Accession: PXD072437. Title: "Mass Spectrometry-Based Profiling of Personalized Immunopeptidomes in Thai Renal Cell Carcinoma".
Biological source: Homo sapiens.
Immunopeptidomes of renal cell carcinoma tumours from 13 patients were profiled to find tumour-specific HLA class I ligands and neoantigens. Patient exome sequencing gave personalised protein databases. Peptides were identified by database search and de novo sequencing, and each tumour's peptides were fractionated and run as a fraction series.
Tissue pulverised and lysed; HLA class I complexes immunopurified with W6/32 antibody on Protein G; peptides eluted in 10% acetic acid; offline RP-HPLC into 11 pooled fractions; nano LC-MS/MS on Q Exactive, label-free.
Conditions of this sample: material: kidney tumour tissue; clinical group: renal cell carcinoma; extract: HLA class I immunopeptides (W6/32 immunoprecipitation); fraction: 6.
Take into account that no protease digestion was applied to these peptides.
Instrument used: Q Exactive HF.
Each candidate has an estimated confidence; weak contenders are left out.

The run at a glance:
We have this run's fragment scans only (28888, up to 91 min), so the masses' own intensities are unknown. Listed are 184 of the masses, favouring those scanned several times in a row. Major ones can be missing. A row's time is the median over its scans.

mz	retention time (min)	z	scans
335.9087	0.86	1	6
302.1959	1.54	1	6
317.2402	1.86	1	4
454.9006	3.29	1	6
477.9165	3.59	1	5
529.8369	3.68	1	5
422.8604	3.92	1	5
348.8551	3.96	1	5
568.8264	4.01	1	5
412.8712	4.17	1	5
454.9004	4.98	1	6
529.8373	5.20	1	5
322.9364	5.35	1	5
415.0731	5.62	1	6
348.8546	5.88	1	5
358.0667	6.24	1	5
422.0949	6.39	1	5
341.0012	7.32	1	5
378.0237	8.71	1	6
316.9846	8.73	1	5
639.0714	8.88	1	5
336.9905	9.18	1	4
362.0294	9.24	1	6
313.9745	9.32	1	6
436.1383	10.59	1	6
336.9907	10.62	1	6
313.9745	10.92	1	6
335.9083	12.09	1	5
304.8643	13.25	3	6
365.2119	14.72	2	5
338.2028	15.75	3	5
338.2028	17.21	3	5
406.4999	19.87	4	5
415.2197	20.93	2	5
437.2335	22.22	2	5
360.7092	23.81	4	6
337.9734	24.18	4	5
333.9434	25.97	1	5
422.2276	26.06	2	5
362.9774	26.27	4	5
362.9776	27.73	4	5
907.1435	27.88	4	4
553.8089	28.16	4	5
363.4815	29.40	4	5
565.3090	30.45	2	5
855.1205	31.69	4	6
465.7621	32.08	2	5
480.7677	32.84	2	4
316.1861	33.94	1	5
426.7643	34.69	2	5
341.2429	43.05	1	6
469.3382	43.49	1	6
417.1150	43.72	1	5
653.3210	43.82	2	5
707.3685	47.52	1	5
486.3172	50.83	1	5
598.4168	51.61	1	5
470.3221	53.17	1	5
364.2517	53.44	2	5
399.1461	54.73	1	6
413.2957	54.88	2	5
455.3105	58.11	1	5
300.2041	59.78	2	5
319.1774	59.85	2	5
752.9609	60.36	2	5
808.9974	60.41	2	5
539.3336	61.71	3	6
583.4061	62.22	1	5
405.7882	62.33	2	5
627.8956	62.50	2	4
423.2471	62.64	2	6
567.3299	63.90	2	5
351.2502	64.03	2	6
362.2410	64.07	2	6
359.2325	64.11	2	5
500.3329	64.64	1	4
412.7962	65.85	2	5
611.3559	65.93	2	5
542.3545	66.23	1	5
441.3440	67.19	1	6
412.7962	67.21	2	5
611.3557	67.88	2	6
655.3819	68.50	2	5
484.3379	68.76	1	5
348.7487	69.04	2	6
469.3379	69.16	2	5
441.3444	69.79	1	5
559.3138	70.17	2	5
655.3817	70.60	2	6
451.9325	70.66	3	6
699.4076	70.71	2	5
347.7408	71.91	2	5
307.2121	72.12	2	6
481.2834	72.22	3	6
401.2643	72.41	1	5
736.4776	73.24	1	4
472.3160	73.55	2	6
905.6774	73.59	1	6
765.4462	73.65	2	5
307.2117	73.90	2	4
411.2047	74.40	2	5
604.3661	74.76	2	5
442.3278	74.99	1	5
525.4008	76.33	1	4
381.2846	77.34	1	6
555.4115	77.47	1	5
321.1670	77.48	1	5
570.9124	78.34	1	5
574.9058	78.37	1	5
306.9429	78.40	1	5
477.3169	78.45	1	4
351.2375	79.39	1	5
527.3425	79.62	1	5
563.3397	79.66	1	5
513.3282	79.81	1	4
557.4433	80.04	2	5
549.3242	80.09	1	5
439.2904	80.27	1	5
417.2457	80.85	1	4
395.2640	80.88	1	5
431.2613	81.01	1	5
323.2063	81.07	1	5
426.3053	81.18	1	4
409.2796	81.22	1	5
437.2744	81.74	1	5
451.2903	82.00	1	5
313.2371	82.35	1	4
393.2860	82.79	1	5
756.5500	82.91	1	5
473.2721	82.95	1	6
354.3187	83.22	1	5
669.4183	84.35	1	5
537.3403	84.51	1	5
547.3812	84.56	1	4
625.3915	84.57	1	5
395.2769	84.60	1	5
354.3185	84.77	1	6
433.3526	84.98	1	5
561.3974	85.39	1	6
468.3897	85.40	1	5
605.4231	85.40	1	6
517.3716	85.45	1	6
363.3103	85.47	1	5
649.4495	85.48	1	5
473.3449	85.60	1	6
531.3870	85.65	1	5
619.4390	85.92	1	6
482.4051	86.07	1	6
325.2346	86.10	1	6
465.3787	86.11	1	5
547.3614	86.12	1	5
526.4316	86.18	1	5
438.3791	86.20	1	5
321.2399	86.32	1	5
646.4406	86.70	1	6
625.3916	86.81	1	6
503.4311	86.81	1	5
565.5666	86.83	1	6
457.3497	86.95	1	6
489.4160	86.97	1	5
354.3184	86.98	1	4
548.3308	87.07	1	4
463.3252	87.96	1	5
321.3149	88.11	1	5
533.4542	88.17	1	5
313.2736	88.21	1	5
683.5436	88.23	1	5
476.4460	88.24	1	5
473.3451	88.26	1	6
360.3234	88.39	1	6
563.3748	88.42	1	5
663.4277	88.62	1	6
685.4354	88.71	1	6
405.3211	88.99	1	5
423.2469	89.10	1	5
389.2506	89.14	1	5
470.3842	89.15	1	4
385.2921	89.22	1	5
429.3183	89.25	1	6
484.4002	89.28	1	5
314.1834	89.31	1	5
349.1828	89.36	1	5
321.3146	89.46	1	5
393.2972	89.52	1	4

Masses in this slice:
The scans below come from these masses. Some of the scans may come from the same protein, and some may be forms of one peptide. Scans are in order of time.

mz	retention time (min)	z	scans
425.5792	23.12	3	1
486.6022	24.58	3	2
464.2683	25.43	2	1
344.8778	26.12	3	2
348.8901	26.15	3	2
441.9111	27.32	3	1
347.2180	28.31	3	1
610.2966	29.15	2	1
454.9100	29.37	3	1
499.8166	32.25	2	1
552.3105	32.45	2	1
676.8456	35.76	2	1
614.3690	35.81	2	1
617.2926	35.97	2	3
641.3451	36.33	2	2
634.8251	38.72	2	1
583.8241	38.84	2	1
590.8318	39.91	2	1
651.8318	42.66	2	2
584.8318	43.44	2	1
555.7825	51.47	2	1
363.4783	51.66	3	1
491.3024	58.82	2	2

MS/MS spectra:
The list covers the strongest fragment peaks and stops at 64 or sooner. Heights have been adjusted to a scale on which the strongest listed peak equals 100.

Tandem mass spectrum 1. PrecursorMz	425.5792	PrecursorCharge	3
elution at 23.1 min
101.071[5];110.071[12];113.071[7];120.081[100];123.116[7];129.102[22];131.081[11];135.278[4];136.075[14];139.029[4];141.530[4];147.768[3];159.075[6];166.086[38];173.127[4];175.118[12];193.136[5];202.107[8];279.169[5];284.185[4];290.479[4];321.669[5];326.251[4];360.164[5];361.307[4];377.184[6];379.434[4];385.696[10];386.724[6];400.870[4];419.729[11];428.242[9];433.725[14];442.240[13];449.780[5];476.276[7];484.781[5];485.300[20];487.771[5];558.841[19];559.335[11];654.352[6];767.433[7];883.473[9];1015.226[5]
Proposed peptide: KRNENQLIIF
Estimated probability: 99%
Assigned peaks:
imm(Q) 101.071
imm(F) 120.081
y(1) 166.086
y(2) 279.169
b(5)²⁺ 321.669
b(6)-NH3²⁺ 377.184
b(6)²⁺ 385.696
b(7)-NH3²⁺ 433.725
b(7)²⁺ 442.240
b(7) 883.473

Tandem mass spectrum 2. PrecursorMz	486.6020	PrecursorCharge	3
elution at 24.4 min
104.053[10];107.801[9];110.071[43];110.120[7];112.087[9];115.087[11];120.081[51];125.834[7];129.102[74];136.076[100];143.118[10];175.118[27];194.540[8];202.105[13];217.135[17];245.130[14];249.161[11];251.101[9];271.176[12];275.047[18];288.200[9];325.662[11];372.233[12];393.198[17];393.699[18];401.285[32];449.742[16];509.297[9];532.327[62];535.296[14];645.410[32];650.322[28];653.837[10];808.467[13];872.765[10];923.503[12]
Proposed peptide: RSKYDYLMILR
Estimated probability: 99%
Assigned peaks:
imm(M) 104.053
imm(R-NH3) 112.087
imm(Y) 136.076
y(1) 175.118
int. LM-CO 217.135
int. LM 245.130
y(2)-NH3 271.176
y(2) 288.200
b(5)²⁺ 325.662
b(3) 372.233
y(3) 401.285
y(4) 532.327
b(4) 535.296
y(5) 645.410
b(5) 650.322
y(6) 808.467
y(7) 923.503

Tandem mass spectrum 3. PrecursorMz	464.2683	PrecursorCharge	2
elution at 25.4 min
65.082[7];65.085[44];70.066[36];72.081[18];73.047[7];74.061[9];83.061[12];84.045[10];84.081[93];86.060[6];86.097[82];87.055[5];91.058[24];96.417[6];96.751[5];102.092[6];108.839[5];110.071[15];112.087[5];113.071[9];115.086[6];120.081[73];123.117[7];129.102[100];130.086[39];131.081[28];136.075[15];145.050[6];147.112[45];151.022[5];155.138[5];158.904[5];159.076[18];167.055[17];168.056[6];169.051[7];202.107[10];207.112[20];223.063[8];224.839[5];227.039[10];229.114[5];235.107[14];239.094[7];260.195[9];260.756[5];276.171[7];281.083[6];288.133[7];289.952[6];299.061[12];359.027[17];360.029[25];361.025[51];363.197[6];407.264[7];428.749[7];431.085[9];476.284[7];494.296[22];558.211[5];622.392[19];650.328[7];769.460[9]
Proposed peptide: ASFKSFLK
Estimated probability: 99%
Assigned peaks:
imm(K-NH3) 84.081
imm(L/I) 86.097
imm(F) 120.081
y(1)-H2O 129.102
y(1)-NH3 130.086
a(2) 131.081
y(1) 147.112
b(2) 159.076
y(2) 260.195
b(3)-H2O 288.133
y(3) 407.264
y(7)²⁺ 428.749
y(4)-H2O 476.284
y(4) 494.296
y(5) 622.392
b(6)-H2O 650.328
y(6) 769.460

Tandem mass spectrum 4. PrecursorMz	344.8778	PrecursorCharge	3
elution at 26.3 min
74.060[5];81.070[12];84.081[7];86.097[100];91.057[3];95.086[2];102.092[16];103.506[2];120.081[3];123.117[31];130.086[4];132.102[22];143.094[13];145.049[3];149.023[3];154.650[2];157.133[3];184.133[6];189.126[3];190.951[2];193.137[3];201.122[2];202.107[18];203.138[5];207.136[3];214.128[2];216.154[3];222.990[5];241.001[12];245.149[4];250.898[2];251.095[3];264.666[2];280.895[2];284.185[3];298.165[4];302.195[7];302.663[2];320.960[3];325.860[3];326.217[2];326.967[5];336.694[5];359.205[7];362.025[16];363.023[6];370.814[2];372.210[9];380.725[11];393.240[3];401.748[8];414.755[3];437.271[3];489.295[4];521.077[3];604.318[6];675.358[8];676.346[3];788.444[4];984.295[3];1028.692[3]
Proposed peptide: GRFKDILAL
Estimated probability: 99%
Assigned peaks:
imm(K-NH3) 84.081
imm(L/I) 86.097
imm(F) 120.081
y(1) 132.102
y(2) 203.138
b(2) 214.128
b(4)²⁺ 245.149
b(5)²⁺ 302.663
b(6)²⁺ 359.205
b(4) 489.295
b(5) 604.318

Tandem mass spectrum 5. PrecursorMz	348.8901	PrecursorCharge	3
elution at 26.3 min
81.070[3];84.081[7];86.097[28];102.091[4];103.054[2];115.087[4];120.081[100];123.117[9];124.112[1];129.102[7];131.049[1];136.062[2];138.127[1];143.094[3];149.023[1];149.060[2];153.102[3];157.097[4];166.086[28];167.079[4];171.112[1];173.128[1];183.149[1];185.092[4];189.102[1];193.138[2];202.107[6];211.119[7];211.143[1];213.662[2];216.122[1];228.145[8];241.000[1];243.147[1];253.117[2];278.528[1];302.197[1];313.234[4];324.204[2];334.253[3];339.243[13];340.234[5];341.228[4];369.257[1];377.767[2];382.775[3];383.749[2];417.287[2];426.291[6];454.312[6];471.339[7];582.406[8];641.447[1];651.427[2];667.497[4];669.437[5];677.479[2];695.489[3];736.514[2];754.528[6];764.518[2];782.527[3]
Proposed peptide: ARILKLPSF
Estimated probability: 99%
Assigned peaks:
imm(K-NH3) 84.081
imm(L/I) 86.097
imm(F) 120.081
int. PS-CO 157.097
y(1) 166.086
int. PS-H2O 167.079
int. LP-CO 183.149
int. PS 185.092
b(2)-NH3 211.119
int. LP 211.143
b(2) 228.145
y(2) 253.117
a(3) 313.234
b(3)-NH3 324.204
b(6)-H2O²⁺ 339.243
b(3) 341.228
b(4) 454.312
b(5) 582.406
a(6) 667.497
b(6)-H2O 677.479
b(6) 695.489

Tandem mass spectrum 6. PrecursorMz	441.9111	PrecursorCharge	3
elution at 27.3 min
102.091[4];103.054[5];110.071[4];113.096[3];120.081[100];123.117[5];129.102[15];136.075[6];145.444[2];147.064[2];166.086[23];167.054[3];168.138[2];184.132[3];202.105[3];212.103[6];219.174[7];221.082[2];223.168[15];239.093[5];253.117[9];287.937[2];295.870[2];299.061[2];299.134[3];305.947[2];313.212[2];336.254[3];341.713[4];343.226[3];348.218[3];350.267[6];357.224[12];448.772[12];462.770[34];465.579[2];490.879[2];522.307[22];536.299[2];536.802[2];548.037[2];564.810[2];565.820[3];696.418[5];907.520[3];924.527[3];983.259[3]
Proposed peptide: RRSIISPNFSF
Estimated probability: 99%
Assigned peaks:
imm(F) 120.081
y(1) 166.086
int. PN 212.103
y(2) 253.117
int. SPN 299.134
b(2) 313.212
b(6)-H2O²⁺ 348.218
b(6)²⁺ 357.224
b(8)²⁺ 462.770
b(9)²⁺ 536.299
b(9)²⁺ isotope 536.802
b(6)-NH3 696.418
b(8)-NH3 907.520
b(8) 924.527

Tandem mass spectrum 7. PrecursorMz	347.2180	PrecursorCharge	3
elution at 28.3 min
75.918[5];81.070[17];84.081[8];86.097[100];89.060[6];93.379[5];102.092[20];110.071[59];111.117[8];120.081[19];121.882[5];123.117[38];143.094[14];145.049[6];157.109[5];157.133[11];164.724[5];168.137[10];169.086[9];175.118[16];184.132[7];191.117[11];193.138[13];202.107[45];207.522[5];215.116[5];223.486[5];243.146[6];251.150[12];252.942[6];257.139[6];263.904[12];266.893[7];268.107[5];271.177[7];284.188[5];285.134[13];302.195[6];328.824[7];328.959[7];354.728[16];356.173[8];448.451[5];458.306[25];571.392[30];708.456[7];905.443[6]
Proposed peptide: LAFHLAVLR
Estimated probability: 98%
Assigned peaks:
imm(L/I) 86.097
imm(H) 110.071
imm(F) 120.081
y(1)-H2O 157.109
a(2) 157.133
y(1) 175.118
int. HL 251.150
int. FH-CO 257.139
y(2)-NH3 271.177
int. FH 285.134
y(6)²⁺ 354.728
int. AFH 356.173
y(4) 458.306
y(5) 571.392
y(6) 708.456

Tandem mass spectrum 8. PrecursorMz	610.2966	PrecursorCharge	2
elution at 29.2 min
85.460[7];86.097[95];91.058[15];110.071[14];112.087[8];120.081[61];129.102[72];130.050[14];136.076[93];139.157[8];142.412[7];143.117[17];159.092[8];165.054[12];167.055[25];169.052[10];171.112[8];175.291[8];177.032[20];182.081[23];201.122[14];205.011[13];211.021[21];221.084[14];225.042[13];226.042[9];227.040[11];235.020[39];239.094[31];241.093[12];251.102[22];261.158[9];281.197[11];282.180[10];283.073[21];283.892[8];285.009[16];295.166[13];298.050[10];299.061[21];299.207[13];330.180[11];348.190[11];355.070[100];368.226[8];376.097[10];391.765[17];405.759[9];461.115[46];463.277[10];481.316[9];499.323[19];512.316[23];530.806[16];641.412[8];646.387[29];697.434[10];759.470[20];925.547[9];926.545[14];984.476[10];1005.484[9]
Proposed peptide: none found

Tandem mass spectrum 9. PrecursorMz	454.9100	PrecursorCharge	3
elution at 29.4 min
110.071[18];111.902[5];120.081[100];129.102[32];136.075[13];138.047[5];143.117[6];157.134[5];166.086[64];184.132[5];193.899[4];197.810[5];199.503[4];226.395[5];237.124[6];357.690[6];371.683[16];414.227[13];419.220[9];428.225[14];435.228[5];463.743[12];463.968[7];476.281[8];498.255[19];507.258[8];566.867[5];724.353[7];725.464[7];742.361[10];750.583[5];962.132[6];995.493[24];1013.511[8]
Proposed peptide: HRYPTSIASLAF
Estimated probability: 99%
Assigned peaks:
imm(H) 110.071
imm(F) 120.081
imm(Y) 136.075
y(1) 166.086
y(2) 237.124
b(6)²⁺ 371.683
b(7)-H2O²⁺ 419.220
b(7)²⁺ 428.225
b(8)²⁺ 463.743
b(9)-H2O²⁺ 498.255
b(9)²⁺ 507.258
b(6)-H2O 724.353
b(6) 742.361
b(9)-H2O 995.493
b(9) 1013.511

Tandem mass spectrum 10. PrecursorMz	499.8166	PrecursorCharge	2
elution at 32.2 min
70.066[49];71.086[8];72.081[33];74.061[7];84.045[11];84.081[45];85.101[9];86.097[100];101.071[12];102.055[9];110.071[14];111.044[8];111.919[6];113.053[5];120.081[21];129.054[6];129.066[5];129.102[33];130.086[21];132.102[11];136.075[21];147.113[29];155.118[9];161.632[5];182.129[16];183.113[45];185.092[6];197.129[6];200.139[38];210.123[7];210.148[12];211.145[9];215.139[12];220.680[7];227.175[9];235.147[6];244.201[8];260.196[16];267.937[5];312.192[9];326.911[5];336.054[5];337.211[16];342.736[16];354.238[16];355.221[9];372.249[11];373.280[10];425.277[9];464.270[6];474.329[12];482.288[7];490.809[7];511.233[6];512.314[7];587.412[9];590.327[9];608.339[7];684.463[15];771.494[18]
Proposed peptide: QVSPLTLLK
Estimated probability: 99%
Assigned peaks:
imm(P) 70.066
imm(V) 72.081
imm(T) 74.061
imm(Q-NH3) 84.045
imm(K-NH3) 84.081
imm(L/I) 86.097
a(1) 101.071
y(1)-H2O 129.102
y(1)-NH3 130.086
y(1) 147.113
int. SP 185.092
int. LT-H2O 197.129
a(2) 200.139
b(2)-H2O 210.123
int. PL 211.145
int. LT 215.139
int. LL 227.175
y(2) 260.196
int. PLT 312.192
y(6)²⁺ 342.736
y(3) 373.280
int. PLTL 425.277
y(4) 474.329
precursor-H2O²⁺ 490.809
y(5) 587.412
b(6)-H2O 608.339
y(6) 684.463
y(7) 771.494

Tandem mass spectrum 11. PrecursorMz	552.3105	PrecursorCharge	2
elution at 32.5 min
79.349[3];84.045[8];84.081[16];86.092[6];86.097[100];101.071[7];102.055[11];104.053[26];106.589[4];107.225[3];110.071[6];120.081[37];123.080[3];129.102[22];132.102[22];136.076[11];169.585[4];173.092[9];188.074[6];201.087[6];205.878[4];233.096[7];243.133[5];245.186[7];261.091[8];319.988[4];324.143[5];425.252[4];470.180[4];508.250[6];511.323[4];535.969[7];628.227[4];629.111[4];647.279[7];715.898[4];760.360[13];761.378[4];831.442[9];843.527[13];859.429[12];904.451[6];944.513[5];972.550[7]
Proposed peptide: MEETRIVIL
Estimated probability: 80%
Assigned peaks:
imm(E-H2O) 84.045
imm(L/I) 86.097
imm(E) 102.055
imm(M) 104.053
y(1) 132.102
a(2) 233.096
y(2) 245.186
b(2) 261.091
b(5)²⁺ 324.143
b(5) 647.279
b(6) 760.360
a(7) 831.442
y(7) 843.527
b(7) 859.429

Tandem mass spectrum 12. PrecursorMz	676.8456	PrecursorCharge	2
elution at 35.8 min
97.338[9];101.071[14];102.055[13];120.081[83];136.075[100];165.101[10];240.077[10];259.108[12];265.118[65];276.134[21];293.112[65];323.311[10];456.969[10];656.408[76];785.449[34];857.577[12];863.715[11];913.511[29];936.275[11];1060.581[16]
Proposed peptide: YEFQEPARSLL
Estimated probability: 90%
Assigned peaks:
imm(Q) 101.071
imm(E) 102.055
imm(F) 120.081
imm(Y) 136.075
a(2) 265.118
int. FQ 276.134
b(2) 293.112
y(6) 656.408
y(7) 785.449
y(8) 913.511
y(9) 1060.581

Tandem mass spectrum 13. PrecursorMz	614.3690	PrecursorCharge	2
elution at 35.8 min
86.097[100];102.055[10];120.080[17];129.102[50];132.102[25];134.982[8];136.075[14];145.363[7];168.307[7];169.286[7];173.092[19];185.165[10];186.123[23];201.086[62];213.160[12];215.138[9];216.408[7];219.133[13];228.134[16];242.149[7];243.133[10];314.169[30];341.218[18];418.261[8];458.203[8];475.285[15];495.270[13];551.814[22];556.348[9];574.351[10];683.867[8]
Proposed peptide: AEIVQLVGKASL
Estimated probability: 99%
Assigned peaks:
imm(L/I) 86.097
imm(E) 102.055
y(1) 132.102
a(2) 173.092
int. IV-CO 185.165
int. GK 186.123
b(2) 201.086
int. IV 213.160
int. EI-CO 215.138
y(2) 219.133
int. VQ 228.134
int. QL 242.149
int. EI 243.133
b(3) 314.169
int. IVQ 341.218
y(4) 418.261
y(5) 475.285
y(6)-H2O 556.348
y(6) 574.351

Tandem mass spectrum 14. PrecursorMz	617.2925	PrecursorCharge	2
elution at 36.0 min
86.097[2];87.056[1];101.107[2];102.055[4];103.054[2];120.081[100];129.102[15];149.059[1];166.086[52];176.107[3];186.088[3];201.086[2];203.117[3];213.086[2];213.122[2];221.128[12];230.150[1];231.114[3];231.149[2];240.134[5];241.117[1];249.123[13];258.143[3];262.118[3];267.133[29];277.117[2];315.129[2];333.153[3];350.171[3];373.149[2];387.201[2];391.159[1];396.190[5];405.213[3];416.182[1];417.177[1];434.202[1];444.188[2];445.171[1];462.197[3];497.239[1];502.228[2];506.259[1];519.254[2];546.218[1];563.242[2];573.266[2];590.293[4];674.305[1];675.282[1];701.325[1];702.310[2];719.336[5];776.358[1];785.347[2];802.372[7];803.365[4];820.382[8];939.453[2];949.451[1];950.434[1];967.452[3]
Proposed peptide: KEFNAETFTF
Estimated probability: 99%
Assigned peaks:
imm(N) 87.056
a(1) 101.107
imm(E) 102.055
imm(F) 120.081
y(1) 166.086
int. NA 186.088
int. AE 201.086
a(2) 230.150
b(2)-H2O 240.134
b(2)-NH3 241.117
y(2)-H2O 249.123
b(2) 258.143
int. FN 262.118
y(2) 267.133
int. EF 277.117
int. NAE 315.129
int. FNA 333.153
int. TFT 350.171
int. EFN-H2O 373.149
b(3)-H2O 387.201
int. EFN 391.159
y(3)-H2O 396.190
b(3) 405.213
int. EFNA 462.197
y(4)-H2O 497.239
b(4)-NH3 502.228
b(4) 519.254
b(5)-NH3 573.266
b(5) 590.293
b(6)-H2O 701.325
b(6)-NH3 702.310
b(6) 719.336
b(7)-H2O 802.372
b(7)-NH3 803.365
b(7) 820.382
a(8) 939.453
b(8)-H2O 949.451
b(8)-NH3 950.434
b(8) 967.452

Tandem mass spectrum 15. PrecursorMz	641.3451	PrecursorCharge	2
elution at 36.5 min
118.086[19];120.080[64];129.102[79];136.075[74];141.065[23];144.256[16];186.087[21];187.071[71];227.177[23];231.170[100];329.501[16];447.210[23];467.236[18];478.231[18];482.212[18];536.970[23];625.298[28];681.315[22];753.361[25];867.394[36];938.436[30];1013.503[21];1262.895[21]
Proposed peptide: GEYKFQNALLV
Estimated probability: 99%
Assigned peaks:
y(1) 118.086
imm(F) 120.080
imm(Y) 136.075
int. NA 186.087
b(2) 187.071
int. LL 227.177
y(2) 231.170
b(4) 478.231
b(5) 625.298
b(6) 753.361
b(7) 867.394
b(8) 938.436

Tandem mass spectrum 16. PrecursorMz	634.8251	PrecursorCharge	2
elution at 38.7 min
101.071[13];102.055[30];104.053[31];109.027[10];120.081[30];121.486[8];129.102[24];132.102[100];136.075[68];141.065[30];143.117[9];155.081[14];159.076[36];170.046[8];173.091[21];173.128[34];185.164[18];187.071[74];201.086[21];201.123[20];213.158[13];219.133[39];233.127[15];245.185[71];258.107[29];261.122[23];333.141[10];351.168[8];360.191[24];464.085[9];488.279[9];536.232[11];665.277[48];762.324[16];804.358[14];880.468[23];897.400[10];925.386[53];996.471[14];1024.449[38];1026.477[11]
Proposed peptide: KEYDEPYVLL
Estimated probability: 99%
Assigned peaks:
imm(E) 102.055
y(1) 132.102
imm(Y) 136.075
y(2) 245.185
b(5)²⁺ 333.141
int. PYV 360.191
b(4) 536.232
b(5) 665.277
b(6) 762.324
a(7) 897.400
b(7) 925.386
b(8) 1024.449

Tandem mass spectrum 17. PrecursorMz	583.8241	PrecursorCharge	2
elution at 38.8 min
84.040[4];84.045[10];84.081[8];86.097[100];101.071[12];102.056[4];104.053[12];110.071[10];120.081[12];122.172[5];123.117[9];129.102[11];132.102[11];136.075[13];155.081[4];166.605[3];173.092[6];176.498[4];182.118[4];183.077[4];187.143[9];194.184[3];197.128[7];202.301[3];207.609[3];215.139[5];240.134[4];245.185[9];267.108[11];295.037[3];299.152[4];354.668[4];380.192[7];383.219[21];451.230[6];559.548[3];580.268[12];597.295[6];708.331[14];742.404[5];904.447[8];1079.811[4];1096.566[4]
Proposed peptide: HEIAEQLTLL
Estimated probability: 99%
Assigned peaks:
imm(E-H2O) 84.045
imm(L/I) 86.097
imm(Q) 101.071
imm(E) 102.056
imm(H) 110.071
y(1) 132.102
int. LT-CO 187.143
int. LT-H2O 197.128
int. LT 215.139
y(2) 245.185
b(2) 267.108
b(6)²⁺ 354.668
b(3) 380.192
b(4) 451.230
b(5) 580.268
b(6) 708.331
b(8)-H2O 904.447

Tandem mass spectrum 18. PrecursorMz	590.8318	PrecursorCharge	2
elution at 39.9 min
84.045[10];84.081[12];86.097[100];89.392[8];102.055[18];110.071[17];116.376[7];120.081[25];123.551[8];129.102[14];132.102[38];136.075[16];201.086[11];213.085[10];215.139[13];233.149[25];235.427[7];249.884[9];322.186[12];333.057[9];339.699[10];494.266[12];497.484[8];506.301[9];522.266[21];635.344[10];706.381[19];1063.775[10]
Proposed peptide: AEIAHIALETL
Estimated probability: 99%
Assigned peaks:
imm(E-H2O) 84.045
imm(L/I) 86.097
imm(E) 102.055
imm(H) 110.071
y(1) 132.102
b(2) 201.086
y(2)-H2O 215.139
y(2) 233.149
int. IAH 322.186
b(5) 522.266
b(6) 635.344
b(7) 706.381

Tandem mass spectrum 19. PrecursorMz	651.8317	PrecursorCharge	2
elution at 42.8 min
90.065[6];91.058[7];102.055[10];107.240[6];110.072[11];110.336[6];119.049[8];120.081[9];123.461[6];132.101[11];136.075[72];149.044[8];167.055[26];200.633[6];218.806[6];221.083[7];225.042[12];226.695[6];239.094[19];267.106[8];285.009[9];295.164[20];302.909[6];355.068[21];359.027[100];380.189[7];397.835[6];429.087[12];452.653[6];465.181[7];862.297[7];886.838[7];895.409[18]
Proposed peptide: HELLEGSEIYL
Estimated probability: 99%
Assigned peaks:
imm(E) 102.055
imm(H) 110.072
y(1) 132.101
imm(Y) 136.075
b(2) 267.106
y(2) 295.164
b(3) 380.189
b(8) 895.409

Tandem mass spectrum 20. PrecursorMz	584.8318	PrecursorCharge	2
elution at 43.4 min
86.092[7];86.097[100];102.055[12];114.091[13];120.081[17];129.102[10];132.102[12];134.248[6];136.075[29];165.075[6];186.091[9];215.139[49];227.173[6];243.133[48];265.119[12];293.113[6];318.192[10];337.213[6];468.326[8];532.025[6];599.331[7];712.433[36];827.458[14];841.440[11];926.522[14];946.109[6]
Proposed peptide: LEVDLRDPVL
Estimated probability: 99%
Assigned peaks:
imm(L/I) 86.097
imm(E) 102.055
y(1)-H2O 114.091
y(1) 132.102
a(2) 215.139
b(2) 243.133
y(6) 712.433
y(7) 827.458
b(7) 841.440
y(8) 926.522

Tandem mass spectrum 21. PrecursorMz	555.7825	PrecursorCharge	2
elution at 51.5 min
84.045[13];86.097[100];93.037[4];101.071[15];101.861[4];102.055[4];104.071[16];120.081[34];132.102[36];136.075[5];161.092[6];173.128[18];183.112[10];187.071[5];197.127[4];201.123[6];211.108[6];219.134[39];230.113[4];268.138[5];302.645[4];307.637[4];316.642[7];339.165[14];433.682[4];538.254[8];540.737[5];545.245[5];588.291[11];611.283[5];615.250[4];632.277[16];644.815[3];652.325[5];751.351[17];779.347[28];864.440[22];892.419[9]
Proposed peptide: (-17.03)-QRYNSFISL
Estimated probability: 99%
Assigned peaks:
a(1) 84.045
imm(L/I) 86.097
imm(Q) 101.071
imm(F) 120.081
y(1) 132.102
imm(Y) 136.075
y(2)-H2O 201.123
y(2) 219.134
b(2) 268.138
b(5)-H2O²⁺ 307.637
b(5)²⁺ 316.642
b(4) 545.245
b(5)-NH3 615.250
b(5) 632.277
a(6) 751.351
b(6) 779.347

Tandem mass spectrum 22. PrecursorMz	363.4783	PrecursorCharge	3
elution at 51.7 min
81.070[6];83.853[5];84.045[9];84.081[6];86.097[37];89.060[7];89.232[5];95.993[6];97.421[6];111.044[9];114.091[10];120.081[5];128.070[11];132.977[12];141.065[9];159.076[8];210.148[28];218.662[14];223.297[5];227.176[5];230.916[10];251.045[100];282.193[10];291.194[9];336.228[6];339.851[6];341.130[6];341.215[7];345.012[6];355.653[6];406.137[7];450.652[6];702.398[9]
Proposed peptide: unidentified

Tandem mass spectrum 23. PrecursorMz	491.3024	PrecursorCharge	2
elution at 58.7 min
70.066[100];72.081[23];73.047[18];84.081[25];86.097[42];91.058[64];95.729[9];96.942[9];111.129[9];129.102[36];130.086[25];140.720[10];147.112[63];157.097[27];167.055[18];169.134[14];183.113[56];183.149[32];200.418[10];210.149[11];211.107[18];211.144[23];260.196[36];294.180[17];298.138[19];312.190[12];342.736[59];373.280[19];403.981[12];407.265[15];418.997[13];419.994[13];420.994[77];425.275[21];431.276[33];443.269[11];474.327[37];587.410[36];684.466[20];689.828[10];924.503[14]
Compared with scan 10, this peptide measures about 17.03 Da lighter. Recurring here: scan 10's y(1), y(2), y(3), y(4), y(5), y(6) and y(6)²⁺.
Proposed peptide: (-17.03)-QVSPLTLLK
Estimated probability: 99%
Assigned peaks:
imm(P) 70.066
imm(V) 72.081
imm(K-NH3) 84.081
imm(L/I) 86.097
y(1)-H2O 129.102
y(1)-NH3 130.086
y(1) 147.112
a(2) 183.113
int. PL-CO 183.149
b(2) 211.107
int. PL 211.144
y(2) 260.196
int. PLT-H2O 294.180
b(3) 298.138
int. PLT 312.190
y(6)²⁺ 342.736
y(3) 373.280
int. PLTL 425.275
y(4) 474.327
y(5) 587.410
y(6) 684.466

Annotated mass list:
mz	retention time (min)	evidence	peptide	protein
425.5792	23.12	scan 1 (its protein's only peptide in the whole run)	KRNENQLIIF	SF3B3 (rests on one peptide)
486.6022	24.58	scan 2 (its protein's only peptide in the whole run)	RSKYDYLMILR	TENT5C (rests on one peptide)
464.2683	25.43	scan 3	ASFKSFLK	RGS5
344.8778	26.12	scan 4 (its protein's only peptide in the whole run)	GRFKDILAL	ARHGEF28 (rests on one peptide)
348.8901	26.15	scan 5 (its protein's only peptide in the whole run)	ARILKLPSF	DDB1 (rests on one peptide)
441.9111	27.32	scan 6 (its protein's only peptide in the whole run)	RRSIISPNFSF	DUSP1 (or a close relative) (rests on one peptide)
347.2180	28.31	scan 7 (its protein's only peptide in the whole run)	LAFHLAVLR	GFPT1 (rests on one peptide)
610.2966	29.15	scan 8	unknown	-
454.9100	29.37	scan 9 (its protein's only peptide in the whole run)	HRYPTSIASLAF	BUB3 (rests on one peptide)
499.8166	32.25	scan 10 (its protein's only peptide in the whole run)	QVSPLTLLK	SERPINF2 (rests on one peptide)
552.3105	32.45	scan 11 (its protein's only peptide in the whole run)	MEETRIVIL (uncertain)	PHLDB2, if the peptide is right (rests on one peptide)
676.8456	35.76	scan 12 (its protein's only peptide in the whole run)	YEFQEPARSLL	FEZ2 (rests on one peptide)
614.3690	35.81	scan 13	AEIVQLVGKASL	ATP6V1A
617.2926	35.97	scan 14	KEFNAETFTF	ALB
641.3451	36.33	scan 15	GEYKFQNALLV	ALB
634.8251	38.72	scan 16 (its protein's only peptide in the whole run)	KEYDEPYVLL	ABCC4 (rests on one peptide)
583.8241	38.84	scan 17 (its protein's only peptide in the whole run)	HEIAEQLTLL	RAPGEF1 (rests on one peptide)
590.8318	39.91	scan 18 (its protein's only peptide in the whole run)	AEIAHIALETL	FLOT1 (rests on one peptide)
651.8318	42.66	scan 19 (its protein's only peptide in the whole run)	HELLEGSEIYL	VMA12 (rests on one peptide)
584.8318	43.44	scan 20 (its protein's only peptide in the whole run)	LEVDLRDPVL	BBS9 (rests on one peptide)
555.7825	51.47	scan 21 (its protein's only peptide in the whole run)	(-17.03)-QRYNSFISL	PRKAR1B (rests on one peptide)
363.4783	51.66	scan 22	unknown	-
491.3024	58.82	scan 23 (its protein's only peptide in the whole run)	(-17.03)-QVSPLTLLK	SERPINF2 (rests on one peptide)

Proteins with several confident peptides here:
- Scans 14 and 15: 2 peptides of Albumin (ALB, P02768). These scans cover residues 423-433 and 524-533 of its 609 residues.